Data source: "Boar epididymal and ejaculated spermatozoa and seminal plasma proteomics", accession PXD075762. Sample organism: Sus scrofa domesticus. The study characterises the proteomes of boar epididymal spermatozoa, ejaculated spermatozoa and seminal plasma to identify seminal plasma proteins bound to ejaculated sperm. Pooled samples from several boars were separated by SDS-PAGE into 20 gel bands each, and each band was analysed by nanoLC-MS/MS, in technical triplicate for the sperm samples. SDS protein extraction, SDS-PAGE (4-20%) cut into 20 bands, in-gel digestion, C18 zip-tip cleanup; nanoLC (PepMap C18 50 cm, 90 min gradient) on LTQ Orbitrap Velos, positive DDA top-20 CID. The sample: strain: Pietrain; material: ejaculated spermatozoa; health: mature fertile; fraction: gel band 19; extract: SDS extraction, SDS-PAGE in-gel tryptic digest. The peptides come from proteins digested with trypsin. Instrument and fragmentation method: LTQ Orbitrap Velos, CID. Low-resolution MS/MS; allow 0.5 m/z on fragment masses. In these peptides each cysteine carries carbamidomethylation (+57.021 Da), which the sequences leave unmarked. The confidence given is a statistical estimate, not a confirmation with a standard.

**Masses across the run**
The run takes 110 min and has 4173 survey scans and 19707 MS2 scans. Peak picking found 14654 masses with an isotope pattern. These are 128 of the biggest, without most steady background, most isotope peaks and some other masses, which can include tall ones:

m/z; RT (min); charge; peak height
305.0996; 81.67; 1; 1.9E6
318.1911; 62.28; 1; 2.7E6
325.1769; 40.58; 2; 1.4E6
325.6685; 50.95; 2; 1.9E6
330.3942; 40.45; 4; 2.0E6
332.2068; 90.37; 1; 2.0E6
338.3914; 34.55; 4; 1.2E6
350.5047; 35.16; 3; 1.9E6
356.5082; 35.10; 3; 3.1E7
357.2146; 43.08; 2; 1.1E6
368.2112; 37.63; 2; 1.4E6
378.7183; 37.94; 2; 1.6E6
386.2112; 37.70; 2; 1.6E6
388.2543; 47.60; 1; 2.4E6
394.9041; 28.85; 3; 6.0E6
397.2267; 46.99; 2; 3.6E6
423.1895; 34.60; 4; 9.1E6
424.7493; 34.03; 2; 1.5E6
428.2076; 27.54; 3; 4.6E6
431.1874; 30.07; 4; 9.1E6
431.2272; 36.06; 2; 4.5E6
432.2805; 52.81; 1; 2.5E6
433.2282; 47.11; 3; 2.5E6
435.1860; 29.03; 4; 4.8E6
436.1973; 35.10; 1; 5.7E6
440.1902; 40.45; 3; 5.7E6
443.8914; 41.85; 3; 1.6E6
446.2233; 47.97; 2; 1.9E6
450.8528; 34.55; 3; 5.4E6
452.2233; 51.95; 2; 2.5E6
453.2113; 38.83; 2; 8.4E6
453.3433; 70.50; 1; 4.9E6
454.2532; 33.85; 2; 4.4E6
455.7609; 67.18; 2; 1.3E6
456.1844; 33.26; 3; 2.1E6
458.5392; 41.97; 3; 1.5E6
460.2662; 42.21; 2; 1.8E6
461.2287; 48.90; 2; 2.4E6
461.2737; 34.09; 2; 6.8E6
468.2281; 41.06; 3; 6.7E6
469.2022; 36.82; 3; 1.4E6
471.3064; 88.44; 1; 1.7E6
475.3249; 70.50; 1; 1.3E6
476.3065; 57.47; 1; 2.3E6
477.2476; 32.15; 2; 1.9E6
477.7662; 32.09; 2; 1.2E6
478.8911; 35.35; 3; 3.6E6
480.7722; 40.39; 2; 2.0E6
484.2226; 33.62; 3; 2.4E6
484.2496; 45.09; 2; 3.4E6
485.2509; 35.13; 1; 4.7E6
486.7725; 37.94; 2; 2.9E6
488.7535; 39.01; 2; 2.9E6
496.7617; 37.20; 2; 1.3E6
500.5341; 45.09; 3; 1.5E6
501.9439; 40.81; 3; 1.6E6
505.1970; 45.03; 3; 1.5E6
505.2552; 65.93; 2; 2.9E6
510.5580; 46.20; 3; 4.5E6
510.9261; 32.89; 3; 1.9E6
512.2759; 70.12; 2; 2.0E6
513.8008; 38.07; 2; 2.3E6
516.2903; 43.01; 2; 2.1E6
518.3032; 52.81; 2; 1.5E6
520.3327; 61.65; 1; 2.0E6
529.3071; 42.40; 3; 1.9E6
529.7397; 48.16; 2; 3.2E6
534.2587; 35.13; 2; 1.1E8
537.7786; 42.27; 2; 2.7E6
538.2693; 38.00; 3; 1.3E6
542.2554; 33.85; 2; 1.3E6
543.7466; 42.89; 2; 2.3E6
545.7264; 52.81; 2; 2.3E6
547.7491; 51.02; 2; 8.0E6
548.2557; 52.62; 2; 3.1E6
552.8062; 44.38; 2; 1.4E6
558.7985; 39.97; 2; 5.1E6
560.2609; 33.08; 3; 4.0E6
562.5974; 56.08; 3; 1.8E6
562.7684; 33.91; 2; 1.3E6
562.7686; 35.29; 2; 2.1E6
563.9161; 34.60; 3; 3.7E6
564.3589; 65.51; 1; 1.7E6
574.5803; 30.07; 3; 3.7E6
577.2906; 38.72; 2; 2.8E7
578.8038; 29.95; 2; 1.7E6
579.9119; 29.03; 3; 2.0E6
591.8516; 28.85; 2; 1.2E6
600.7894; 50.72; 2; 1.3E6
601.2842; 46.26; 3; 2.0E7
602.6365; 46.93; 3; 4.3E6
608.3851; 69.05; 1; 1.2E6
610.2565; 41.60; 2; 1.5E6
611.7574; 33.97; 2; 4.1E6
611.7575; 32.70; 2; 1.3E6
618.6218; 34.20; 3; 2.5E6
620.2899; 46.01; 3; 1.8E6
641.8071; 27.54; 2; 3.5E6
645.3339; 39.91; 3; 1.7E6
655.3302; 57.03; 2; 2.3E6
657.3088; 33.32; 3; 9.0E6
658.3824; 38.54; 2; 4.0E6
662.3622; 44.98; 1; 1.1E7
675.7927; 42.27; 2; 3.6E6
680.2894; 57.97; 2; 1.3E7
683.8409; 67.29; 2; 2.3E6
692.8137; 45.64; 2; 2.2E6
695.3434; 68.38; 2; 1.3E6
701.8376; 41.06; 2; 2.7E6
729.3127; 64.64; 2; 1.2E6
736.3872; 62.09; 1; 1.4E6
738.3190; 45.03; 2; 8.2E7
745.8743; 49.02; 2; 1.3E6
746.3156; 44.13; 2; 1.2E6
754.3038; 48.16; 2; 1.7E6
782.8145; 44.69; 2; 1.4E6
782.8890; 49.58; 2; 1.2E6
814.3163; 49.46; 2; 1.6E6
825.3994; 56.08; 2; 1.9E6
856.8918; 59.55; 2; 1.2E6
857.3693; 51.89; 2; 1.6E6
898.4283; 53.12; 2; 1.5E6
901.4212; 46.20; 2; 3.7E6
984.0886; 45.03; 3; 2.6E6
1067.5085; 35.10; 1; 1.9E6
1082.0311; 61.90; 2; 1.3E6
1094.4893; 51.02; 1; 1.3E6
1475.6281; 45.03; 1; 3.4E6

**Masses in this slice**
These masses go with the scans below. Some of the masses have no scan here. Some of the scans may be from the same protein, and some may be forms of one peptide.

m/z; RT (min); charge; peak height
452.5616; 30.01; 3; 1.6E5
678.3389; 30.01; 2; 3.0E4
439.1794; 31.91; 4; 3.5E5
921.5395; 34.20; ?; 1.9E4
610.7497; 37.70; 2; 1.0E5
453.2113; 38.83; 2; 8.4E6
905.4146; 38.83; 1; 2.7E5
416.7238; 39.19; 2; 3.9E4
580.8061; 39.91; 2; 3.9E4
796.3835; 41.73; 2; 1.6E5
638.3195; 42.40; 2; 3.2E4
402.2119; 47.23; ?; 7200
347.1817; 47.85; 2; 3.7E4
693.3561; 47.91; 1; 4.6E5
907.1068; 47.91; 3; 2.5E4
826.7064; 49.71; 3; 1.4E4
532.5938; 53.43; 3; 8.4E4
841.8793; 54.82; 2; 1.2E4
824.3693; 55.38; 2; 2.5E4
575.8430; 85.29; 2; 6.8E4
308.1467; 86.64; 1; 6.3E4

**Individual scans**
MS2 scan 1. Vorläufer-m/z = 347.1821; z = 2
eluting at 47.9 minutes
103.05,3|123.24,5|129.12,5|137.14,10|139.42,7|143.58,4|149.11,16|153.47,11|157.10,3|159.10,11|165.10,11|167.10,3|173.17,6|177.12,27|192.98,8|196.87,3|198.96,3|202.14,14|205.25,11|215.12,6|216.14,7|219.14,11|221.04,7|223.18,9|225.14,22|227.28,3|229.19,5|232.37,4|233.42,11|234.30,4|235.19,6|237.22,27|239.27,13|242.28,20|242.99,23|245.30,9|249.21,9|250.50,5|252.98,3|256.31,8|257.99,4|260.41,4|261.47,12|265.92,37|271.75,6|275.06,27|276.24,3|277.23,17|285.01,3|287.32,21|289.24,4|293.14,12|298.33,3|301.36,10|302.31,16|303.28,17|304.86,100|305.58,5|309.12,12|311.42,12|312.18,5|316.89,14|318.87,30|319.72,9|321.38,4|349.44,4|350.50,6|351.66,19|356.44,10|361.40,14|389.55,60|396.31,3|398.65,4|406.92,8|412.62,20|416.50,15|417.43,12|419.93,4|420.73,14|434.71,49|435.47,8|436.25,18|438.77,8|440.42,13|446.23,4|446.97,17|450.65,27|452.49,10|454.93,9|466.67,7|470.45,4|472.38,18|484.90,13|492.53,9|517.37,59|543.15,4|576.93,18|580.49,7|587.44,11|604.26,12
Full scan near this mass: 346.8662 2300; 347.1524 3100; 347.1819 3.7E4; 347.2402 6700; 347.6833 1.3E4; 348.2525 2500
Proposed peptide: AGIFQSA
Probability correct: 0.90
Source protein: Cytochrome c oxidase subunit 6C (COX6C, A1XQT2)
Fragment annotation: 517.37 b5, 177.12 y2, 242.28 b3, 129.12 b2

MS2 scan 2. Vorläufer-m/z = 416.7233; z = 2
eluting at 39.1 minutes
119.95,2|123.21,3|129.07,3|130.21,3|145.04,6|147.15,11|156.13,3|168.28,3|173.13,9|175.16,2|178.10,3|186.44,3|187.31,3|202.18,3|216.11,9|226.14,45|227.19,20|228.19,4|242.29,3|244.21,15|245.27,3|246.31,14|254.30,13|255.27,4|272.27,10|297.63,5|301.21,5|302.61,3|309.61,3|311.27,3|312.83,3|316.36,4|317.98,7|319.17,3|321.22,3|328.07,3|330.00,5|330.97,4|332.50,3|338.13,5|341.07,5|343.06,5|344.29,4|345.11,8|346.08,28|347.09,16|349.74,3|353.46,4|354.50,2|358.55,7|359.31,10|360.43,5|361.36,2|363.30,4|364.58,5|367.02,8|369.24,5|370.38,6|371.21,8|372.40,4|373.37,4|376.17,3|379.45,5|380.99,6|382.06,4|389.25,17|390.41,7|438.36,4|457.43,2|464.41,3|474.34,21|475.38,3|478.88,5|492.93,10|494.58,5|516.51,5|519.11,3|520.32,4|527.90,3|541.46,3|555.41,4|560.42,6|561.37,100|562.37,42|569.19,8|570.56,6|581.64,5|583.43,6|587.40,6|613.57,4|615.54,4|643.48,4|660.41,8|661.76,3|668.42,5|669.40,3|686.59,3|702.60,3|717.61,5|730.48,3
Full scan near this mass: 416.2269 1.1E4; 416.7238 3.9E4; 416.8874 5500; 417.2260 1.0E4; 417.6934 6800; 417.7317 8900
Proposed peptide: N(+0.98)GVSDIVK
Probability correct: 0.98
Source protein: L-lactate dehydrogenase C chain (LDHC, Q9TSX5)
Fragment annotation: 561.37 y5, 562.37 y5 isotope, 474.34 y4, 244.21 a3, 246.31 y2, 254.30 b3-H2O, 147.15 y1, 272.27 b3, 173.13 b2, 660.41 y6, 587.40 b6, 668.42 b7-H2O, 475.38 y4 isotope, 156.13 b2-NH3

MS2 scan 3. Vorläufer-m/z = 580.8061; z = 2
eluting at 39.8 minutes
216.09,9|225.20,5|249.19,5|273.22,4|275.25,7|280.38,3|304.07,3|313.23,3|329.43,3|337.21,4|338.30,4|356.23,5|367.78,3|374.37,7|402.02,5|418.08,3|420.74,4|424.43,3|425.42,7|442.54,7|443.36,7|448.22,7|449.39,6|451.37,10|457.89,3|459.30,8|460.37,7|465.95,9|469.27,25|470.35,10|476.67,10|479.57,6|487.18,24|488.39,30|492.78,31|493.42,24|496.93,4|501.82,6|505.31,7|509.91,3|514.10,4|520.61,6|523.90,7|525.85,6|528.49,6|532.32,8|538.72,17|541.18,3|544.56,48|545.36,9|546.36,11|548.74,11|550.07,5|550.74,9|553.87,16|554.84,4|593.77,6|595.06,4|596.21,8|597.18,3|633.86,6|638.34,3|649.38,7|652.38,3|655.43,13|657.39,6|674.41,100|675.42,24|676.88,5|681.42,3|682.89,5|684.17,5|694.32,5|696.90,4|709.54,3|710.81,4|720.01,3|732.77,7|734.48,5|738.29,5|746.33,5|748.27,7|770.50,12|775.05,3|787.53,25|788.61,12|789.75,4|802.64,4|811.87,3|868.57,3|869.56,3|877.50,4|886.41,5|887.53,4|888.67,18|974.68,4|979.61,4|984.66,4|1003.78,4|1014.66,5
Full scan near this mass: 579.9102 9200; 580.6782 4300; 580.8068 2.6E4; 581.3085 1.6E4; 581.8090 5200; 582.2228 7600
Proposed peptide: SANTLWNVQK
Probability correct: 0.99
Source protein: L-lactate dehydrogenase C chain (LDHC, Q9TSX5)
Fragment annotation: 674.41 y5, 492.78 y8-H2O++, 488.39 y4, 787.53 y6 or b7, 469.27 b5-H2O, 675.42 y5 isotope, 487.18 b5, 888.67 y7, 655.43 b6-H2O, 770.50 b7-NH3 or y6-NH3, 470.35 b5-H2O isotope, 275.25 y2, 1014.66 b9, 984.66 y8-H2O, 273.22 b3, 869.56 b8-NH3, 868.57 b8-H2O

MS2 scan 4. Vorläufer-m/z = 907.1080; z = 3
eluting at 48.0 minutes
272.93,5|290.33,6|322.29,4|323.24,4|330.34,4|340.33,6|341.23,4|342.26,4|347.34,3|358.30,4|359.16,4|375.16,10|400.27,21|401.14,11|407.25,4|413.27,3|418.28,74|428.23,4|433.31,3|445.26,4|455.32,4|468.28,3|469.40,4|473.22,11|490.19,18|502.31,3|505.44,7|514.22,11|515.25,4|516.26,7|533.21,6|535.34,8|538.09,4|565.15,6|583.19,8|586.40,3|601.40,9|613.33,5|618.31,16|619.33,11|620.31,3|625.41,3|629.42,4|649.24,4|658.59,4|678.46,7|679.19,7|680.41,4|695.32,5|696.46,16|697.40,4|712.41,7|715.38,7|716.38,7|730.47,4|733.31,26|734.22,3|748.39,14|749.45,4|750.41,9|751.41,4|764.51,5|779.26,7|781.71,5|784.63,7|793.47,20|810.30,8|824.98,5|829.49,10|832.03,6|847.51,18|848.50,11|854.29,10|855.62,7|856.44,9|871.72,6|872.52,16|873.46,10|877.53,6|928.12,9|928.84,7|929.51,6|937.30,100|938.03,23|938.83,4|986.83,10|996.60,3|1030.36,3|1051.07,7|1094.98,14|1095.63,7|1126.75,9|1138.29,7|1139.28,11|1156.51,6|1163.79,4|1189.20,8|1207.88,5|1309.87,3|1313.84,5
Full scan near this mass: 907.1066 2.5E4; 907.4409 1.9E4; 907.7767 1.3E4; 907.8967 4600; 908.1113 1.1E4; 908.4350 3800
Proposed peptide: unidentified

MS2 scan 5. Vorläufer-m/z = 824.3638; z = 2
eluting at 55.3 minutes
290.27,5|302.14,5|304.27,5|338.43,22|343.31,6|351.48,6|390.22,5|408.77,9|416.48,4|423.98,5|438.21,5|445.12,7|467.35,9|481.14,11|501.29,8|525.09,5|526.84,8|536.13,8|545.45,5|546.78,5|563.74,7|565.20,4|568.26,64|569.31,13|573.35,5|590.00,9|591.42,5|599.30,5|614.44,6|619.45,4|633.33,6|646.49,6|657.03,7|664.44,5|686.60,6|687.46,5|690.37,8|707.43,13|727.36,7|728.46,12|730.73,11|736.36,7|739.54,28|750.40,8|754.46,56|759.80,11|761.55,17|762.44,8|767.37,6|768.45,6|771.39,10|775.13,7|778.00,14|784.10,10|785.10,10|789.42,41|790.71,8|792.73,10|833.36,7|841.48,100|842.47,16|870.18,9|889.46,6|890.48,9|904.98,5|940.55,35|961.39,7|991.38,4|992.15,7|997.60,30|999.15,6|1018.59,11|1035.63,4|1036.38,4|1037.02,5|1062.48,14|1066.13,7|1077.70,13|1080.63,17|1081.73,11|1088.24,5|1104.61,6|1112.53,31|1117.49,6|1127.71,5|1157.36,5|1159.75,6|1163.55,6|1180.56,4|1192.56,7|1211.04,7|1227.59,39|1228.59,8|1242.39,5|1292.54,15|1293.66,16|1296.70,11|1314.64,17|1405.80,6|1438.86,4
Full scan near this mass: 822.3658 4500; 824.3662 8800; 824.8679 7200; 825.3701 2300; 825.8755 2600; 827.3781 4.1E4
Proposed peptide: VAYSDDGVSWTEYR
Probability correct: 0.99
Source protein: Lactadherin (MFGE8, P79385)
Fragment annotation: 841.48 y6, 568.26 y4, 754.46 y5, 789.42 b8-H2O, 1227.59 y10, 940.55 y7, 1112.53 y9, 997.60 y8, 739.54 y12++, 338.43 y2, 1314.64 y11, 1080.63 b10, 842.47 y6 isotope, 1292.54 b12-H2O, 1062.48 b10-H2O, 569.31 y4 isotope, 1081.73 b10 isotope, 1296.70 y11-H2O, 467.35 y3, 1228.59 y10 isotope, 690.37 b7-H2O, 736.36 y5-H2O, 614.44 y10++, 633.33 b6-H2O, 1163.55 b11-H2O

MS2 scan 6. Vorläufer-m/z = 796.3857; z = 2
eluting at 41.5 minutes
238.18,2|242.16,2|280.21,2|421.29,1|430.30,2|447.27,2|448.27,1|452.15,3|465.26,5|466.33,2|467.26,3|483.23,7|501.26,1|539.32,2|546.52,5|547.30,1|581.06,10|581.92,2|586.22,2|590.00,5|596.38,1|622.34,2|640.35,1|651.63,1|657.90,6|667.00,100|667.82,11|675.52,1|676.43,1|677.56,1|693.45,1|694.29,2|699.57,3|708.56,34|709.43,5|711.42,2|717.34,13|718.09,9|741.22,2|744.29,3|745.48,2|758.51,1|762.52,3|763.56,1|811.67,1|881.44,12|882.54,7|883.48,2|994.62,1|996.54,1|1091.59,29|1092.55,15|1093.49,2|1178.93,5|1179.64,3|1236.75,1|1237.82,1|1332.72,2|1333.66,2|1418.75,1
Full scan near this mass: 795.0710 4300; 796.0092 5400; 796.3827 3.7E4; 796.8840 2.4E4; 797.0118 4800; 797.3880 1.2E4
Proposed peptide: ASTPGSPLSPTEYER
Probability correct: 0.99
Source protein: Acrosin-binding protein (ACRBP, Q29016)
Fragment annotation: 667.00 y12++, 708.56 y13-H2O++, 1091.59 y9, 1092.55 y9 isotope, 717.34 y13++, 881.44 y7, 581.06 y10-H2O++, 483.23 b6-H2O, 882.54 y7 isotope, 657.90 y12-H2O++, 590.00 y10++, 546.52 y9++, 467.26 y3, 1332.72 y12, 1333.66 y12 isotope, 711.42 b8, 996.54 b11

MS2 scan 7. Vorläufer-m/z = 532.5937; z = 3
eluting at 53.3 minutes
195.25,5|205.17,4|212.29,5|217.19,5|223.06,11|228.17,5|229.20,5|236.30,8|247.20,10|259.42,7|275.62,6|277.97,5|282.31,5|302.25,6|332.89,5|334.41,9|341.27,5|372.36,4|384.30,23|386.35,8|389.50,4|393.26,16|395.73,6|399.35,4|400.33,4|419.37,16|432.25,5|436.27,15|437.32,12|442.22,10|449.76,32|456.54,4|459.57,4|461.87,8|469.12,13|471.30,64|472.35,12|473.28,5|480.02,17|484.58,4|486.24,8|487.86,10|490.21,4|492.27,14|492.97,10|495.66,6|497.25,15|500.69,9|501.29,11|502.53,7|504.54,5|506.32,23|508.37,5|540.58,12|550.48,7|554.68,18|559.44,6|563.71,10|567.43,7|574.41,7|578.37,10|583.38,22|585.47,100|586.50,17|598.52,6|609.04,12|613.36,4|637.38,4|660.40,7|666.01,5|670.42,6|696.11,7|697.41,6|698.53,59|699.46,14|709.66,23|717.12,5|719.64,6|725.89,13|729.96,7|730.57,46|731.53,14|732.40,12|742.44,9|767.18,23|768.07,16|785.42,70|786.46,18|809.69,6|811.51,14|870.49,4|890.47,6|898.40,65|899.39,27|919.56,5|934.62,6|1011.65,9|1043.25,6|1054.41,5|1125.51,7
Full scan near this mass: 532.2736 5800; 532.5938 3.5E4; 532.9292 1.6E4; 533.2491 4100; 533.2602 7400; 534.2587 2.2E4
Proposed peptide: QMYCSDLLNPNLK
Probability correct: 0.90
Source protein: Sperm acrosome membrane-associated protein 3 (SPACA3, A0A8D0NQ40)
Fragment annotation: 585.47 y5, 785.42 b6, 898.40 b7, 471.30 y4, 698.53 y6, 449.76 b7++, 899.39 b7 isotope, 506.32 b8++, 384.30 b6-H2O++, 583.38 b4, 786.46 b6 isotope, 586.50 y5 isotope, 393.26 b6++, 699.46 y6 isotope, 811.51 y7, 472.35 y4 isotope, 563.71 b9++, 1011.65 b8, 567.43 y5-H2O, 1125.51 b9, 670.42 b5

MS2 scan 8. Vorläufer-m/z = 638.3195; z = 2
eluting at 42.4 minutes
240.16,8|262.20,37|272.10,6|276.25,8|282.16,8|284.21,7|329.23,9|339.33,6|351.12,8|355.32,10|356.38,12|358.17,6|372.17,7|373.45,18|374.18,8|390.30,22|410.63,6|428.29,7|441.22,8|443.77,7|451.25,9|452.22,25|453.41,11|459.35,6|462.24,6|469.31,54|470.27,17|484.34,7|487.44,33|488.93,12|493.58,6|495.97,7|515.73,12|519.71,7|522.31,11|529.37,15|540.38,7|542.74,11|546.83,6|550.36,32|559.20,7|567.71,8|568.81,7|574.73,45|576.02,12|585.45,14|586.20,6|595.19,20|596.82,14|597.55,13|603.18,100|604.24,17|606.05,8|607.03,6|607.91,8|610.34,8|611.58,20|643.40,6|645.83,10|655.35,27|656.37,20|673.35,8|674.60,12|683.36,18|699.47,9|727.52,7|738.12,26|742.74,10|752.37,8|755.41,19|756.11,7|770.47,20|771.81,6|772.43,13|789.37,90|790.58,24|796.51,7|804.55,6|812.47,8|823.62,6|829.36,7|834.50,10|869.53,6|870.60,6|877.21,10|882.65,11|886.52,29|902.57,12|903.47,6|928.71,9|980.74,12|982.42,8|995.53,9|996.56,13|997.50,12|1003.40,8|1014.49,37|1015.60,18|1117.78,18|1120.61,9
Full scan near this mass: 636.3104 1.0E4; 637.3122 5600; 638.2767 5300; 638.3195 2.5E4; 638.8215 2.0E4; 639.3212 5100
Against scan 3, the neutral mass is about 115.03 Da heavier. Shared peaks include scan 3's b5 and b9. Shifted by that mass: scan 3's y2 to 390.30 (y3 here), y4 to 603.18 (y5 here), y5 to 789.37 (y6 here), y7 to 1003.40 (y8 here).
Proposed peptide: SANTLWNVQKD
Probability correct: 0.99
Source protein: L-lactate dehydrogenase C chain (LDHC, Q9TSX5)
Fragment annotation: 603.18 y5, 789.37 y6, 469.31 b5-H2O, 262.20 y2, 1014.49 b9, 487.44 b5, 550.36 y9-H2O++, 886.52 b8, 655.35 b6-H2O, 390.30 y3, 770.47 b7-NH3, 1117.78 y9, 1015.60 b9 isotope, 604.24 y5 isotope, 772.43 y6-NH3, 996.56 b9-H2O, 902.57 y7, 374.18 b4, 1003.40 y8, 673.35 b6, 372.17 y3-H2O, 459.35 a5, 903.47 y7 isotope, 869.53 b8-NH3

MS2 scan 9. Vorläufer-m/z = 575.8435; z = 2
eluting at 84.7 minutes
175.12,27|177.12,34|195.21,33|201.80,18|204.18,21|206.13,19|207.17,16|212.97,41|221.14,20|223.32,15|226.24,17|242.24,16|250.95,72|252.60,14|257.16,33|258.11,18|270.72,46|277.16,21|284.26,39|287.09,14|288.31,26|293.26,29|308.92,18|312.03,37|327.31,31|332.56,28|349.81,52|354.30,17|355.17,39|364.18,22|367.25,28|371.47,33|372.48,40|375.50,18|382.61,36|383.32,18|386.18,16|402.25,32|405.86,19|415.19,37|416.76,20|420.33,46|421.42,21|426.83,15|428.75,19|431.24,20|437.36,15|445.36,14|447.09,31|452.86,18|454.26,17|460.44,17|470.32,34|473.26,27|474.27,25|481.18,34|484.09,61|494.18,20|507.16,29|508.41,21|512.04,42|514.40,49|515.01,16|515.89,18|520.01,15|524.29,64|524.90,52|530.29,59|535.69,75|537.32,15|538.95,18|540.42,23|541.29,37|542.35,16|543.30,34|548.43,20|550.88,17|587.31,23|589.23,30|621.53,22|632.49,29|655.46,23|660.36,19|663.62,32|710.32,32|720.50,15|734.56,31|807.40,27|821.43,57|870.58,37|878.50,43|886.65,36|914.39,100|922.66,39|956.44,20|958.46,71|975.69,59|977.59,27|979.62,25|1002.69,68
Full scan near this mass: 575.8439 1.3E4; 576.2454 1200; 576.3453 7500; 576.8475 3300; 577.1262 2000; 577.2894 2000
Proposed peptide: no confident match

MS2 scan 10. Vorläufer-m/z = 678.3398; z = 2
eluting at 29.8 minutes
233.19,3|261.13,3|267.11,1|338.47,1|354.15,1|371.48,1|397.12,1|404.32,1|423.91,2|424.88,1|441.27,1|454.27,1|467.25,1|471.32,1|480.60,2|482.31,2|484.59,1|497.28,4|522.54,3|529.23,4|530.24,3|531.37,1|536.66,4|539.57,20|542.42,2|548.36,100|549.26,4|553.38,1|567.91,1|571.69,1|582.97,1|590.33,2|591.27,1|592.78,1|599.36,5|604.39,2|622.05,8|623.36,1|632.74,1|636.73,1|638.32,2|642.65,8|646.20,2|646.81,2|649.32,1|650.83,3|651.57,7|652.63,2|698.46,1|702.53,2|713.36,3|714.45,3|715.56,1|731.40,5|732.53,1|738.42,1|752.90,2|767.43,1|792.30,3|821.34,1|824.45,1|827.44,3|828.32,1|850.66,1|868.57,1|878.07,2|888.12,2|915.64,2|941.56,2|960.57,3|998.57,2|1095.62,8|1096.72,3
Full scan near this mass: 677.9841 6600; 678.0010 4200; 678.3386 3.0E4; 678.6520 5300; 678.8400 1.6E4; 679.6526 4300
Proposed peptide: IFPGNLDNNSHK
Probability correct: 0.95
Source protein: Lactadherin (MFGE8, P79385)
Fragment annotation: 548.36 y10++, 539.57 y10-H2O++, 1095.62 y10, 622.05 y11++, 599.36 y5, 529.23 b5, 1096.72 y10 isotope, 261.13 b2, 233.19 a2, 827.44 y7, 828.32 y7 isotope

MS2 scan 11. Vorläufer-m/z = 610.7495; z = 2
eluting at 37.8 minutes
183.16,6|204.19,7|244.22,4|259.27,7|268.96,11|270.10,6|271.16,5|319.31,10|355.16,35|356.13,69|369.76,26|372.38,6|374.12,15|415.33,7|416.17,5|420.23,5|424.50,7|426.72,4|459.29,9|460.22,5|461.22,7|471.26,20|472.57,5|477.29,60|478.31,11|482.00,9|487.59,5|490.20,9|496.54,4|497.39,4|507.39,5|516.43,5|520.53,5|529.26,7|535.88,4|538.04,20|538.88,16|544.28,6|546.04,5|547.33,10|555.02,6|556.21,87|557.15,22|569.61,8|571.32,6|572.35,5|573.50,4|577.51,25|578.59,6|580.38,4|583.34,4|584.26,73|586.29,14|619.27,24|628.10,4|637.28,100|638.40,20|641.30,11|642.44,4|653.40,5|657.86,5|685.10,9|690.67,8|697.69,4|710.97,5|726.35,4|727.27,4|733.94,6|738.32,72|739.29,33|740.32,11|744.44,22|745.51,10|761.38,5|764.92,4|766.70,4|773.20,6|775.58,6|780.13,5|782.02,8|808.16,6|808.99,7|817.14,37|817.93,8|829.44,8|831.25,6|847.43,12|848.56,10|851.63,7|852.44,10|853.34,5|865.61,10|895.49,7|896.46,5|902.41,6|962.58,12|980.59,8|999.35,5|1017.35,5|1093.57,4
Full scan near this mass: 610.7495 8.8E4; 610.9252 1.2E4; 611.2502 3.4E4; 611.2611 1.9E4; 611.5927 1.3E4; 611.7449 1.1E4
Proposed peptide: unknown

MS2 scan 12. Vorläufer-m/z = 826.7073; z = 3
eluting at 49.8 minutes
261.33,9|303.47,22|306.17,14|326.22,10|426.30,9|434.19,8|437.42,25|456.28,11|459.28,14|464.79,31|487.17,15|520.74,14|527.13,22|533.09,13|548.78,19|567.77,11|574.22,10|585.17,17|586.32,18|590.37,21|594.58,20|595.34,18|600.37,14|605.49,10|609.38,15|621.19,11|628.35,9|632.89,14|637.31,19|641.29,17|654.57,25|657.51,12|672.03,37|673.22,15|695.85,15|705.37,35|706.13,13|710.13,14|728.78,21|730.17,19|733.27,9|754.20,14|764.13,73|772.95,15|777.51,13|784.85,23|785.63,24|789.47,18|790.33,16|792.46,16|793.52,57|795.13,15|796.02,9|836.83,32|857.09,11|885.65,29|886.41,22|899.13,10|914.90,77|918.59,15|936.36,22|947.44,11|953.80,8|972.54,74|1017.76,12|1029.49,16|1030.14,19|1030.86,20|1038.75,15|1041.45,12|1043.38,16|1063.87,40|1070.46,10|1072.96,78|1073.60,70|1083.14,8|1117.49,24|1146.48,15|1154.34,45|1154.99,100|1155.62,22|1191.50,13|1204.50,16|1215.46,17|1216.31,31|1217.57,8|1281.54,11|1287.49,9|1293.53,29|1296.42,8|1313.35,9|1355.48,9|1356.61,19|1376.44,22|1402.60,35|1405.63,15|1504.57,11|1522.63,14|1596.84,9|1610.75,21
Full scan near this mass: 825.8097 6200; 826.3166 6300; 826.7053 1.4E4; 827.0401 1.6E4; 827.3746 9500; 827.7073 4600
Proposed peptide: VAYSDDGVSW(+31.99)TEYRDQGALEGK
Probability correct: 0.75
Source protein: Lactadherin (MFGE8, P79385), if the peptide is right
Fragment annotation: 1154.99 y20++, 1072.96 y19++, 914.90 y16++, 672.03 b12++, 836.83 y14++, 1029.49 y18++, 306.17 a3, 574.22 y6

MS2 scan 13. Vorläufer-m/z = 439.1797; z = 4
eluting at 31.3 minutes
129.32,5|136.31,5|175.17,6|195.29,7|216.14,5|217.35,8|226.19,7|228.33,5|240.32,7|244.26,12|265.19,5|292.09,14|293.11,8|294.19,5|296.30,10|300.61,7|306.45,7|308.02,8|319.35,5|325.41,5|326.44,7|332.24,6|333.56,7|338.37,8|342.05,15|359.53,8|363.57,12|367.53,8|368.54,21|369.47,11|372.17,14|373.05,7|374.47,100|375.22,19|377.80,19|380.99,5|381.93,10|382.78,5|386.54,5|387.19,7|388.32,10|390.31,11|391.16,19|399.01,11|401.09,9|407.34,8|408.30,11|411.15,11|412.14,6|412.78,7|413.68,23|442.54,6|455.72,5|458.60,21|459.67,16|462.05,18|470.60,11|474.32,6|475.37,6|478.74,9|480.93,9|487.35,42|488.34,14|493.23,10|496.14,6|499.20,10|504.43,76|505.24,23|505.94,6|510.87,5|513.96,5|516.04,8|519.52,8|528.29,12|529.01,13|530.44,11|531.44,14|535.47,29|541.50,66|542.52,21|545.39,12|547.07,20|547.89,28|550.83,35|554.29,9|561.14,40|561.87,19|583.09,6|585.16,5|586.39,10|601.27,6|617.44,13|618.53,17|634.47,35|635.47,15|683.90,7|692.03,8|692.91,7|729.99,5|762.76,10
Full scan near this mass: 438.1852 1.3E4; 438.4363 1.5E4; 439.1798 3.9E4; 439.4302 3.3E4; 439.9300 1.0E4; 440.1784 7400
Proposed peptide: not identified

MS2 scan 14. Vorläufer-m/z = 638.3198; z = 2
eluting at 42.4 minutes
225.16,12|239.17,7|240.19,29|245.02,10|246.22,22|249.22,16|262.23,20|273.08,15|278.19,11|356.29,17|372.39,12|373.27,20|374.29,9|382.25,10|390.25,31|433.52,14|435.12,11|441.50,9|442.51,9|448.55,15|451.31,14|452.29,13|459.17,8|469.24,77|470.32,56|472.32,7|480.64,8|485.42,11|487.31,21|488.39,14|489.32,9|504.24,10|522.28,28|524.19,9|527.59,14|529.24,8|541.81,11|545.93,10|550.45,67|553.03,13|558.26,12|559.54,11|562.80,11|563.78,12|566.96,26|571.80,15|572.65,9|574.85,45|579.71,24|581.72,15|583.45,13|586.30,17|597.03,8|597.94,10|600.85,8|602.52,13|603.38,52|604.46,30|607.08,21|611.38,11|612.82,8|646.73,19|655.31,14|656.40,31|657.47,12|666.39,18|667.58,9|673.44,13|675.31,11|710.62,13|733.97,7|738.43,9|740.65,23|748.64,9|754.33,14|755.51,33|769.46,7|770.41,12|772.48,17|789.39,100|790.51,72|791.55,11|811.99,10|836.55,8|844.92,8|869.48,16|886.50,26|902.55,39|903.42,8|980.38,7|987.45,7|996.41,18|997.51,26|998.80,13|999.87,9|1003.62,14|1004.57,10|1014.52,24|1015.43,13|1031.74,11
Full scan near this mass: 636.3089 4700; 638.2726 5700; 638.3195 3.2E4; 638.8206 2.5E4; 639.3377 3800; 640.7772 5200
The same precursor as scan 8 and at about the same time. Recurring here: that scan's b8, b9, y2, y3, y5, y6, y7 and y8.
Proposed peptide: SANTLWNVQKD
Probability correct: 0.99
Source protein: L-lactate dehydrogenase C chain (LDHC, Q9TSX5)
Fragment annotation: 789.39 y6, 469.24 b5-H2O, 603.38 y5, 902.55 y7, 656.40 b6-NH3, 390.25 y3, 886.50 b8, 997.51 b9-NH3, 1014.52 b9, 487.31 b5, 373.27 y3-NH3, 262.23 y2, 356.29 b4-H2O, 869.48 b8-NH3, 273.08 b3, 1003.62 y8, 1015.43 b9 isotope, 673.44 b6, 657.47 b6-NH3 isotope, 770.41 b7-NH3, 1004.57 y8 isotope, 489.32 y4, 903.42 y7 isotope, 472.32 y4-NH3, 769.46 b7-H2O

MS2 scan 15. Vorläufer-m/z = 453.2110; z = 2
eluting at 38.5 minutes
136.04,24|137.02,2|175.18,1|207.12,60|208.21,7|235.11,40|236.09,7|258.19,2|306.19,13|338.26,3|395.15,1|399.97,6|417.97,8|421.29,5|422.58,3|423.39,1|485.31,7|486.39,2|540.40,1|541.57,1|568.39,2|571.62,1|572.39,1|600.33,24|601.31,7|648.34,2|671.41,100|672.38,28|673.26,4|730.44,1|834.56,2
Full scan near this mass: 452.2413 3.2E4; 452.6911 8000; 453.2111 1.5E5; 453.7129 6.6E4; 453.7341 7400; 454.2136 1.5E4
Proposed peptide: AYADFYR
Probability correct: 0.99
Source protein: Cytochrome c oxidase subunit 6C (COX6C, A1XQT2)
Fragment annotation: 671.41 y5, 207.12 a2, 235.11 b2, 672.38 y5 isotope, 136.04 immonium Y, 600.33 y4, 306.19 b3, 417.97 y6++, 485.31 y3, 601.31 y4 isotope, 421.29 b4, 338.26 y2, 486.39 y3 isotope, 834.56 y6, 568.39 b5, 175.18 y1

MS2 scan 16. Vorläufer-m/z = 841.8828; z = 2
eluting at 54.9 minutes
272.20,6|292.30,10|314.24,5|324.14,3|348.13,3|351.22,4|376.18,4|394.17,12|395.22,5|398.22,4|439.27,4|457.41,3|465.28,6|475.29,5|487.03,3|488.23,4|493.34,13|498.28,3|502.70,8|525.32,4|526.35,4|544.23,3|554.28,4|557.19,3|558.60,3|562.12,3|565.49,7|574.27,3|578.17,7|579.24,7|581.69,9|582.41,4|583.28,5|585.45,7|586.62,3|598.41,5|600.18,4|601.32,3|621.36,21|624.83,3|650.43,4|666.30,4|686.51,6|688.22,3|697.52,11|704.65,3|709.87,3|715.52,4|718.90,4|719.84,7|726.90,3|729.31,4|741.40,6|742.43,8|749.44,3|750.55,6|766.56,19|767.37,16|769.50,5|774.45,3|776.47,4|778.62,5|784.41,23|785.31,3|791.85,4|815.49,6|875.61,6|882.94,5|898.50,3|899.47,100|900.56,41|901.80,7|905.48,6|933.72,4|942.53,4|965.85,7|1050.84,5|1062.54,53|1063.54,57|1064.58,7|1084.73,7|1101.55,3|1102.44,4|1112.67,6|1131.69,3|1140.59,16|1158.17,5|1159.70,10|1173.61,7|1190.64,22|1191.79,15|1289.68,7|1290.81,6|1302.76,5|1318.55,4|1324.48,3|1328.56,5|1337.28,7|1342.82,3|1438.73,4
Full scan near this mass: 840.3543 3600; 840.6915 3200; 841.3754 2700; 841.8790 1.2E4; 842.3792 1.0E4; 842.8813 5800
Proposed peptide: TEYVQYPNYCAFK
Probability correct: 0.99
Source protein: Acrosin-binding protein (ACRBP, Q29016)
Fragment annotation: 899.47 y7, 1062.54 y8, 900.56 y7 isotope, 784.41 b6, 1190.64 y9, 621.36 b5, 1140.59 b9-H2O, 1191.79 y9 isotope, 493.34 b4, 394.17 b3, 1289.68 y10, 1173.61 y9-NH3, 1290.81 y10 isotope, 465.28 a4, 475.29 b4-H2O, 376.18 b3-H2O, 1318.55 b10, 525.32 y4

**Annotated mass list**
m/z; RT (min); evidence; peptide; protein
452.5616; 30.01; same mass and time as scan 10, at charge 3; IFPGNLDNNSHK; MFGE8
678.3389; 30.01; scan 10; IFPGNLDNNSHK; MFGE8
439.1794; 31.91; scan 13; unassigned; -
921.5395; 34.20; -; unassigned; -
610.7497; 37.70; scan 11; unassigned; -
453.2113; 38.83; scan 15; AYADFYR; COX6C
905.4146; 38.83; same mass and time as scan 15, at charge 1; AYADFYR; COX6C
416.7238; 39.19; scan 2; N(+0.98)GVSDIVK; LDHC
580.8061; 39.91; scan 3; SANTLWNVQK; LDHC
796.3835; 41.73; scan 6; ASTPGSPLSPTEYER; ACRBP
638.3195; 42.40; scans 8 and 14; SANTLWNVQKD; LDHC
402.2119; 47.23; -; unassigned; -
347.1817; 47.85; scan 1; AGIFQSA; COX6C
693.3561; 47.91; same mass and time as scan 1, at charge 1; AGIFQSA; COX6C
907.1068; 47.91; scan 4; unassigned; -
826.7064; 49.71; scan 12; VAYSDDGVSW(+31.99)TEYRDQGALEGK (uncertain); MFGE8, if the peptide is right
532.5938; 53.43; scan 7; QMYCSDLLNPNLK; SPACA3
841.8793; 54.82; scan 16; TEYVQYPNYCAFK; ACRBP
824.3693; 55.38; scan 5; VAYSDDGVSWTEYR; MFGE8
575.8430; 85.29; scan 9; unassigned; -
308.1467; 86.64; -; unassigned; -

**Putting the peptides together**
- Scans 1 and 15: 2 peptides of Cytochrome c oxidase subunit 6C (COX6C, A1XQT2). These scans cover residues 49-55 and 69-75 of its 76 residues.
- Scans 2, 3, 8 and 14: 3 peptides of L-lactate dehydrogenase C chain (LDHC, Q9TSX5). These scans cover residues 298-305 and 319-329 of its 332 residues.
- Scans 5 and 10: 2 peptides of Lactadherin (MFGE8, P79385). These scans cover residues 343-356 and 365-376 of its 409 residues. Scan 12 may belong here too.
- Scans 6 and 16: 2 peptides of Acrosin-binding protein (ACRBP, Q29016). These scans cover residues 31-45 and 475-487 of its 539 residues.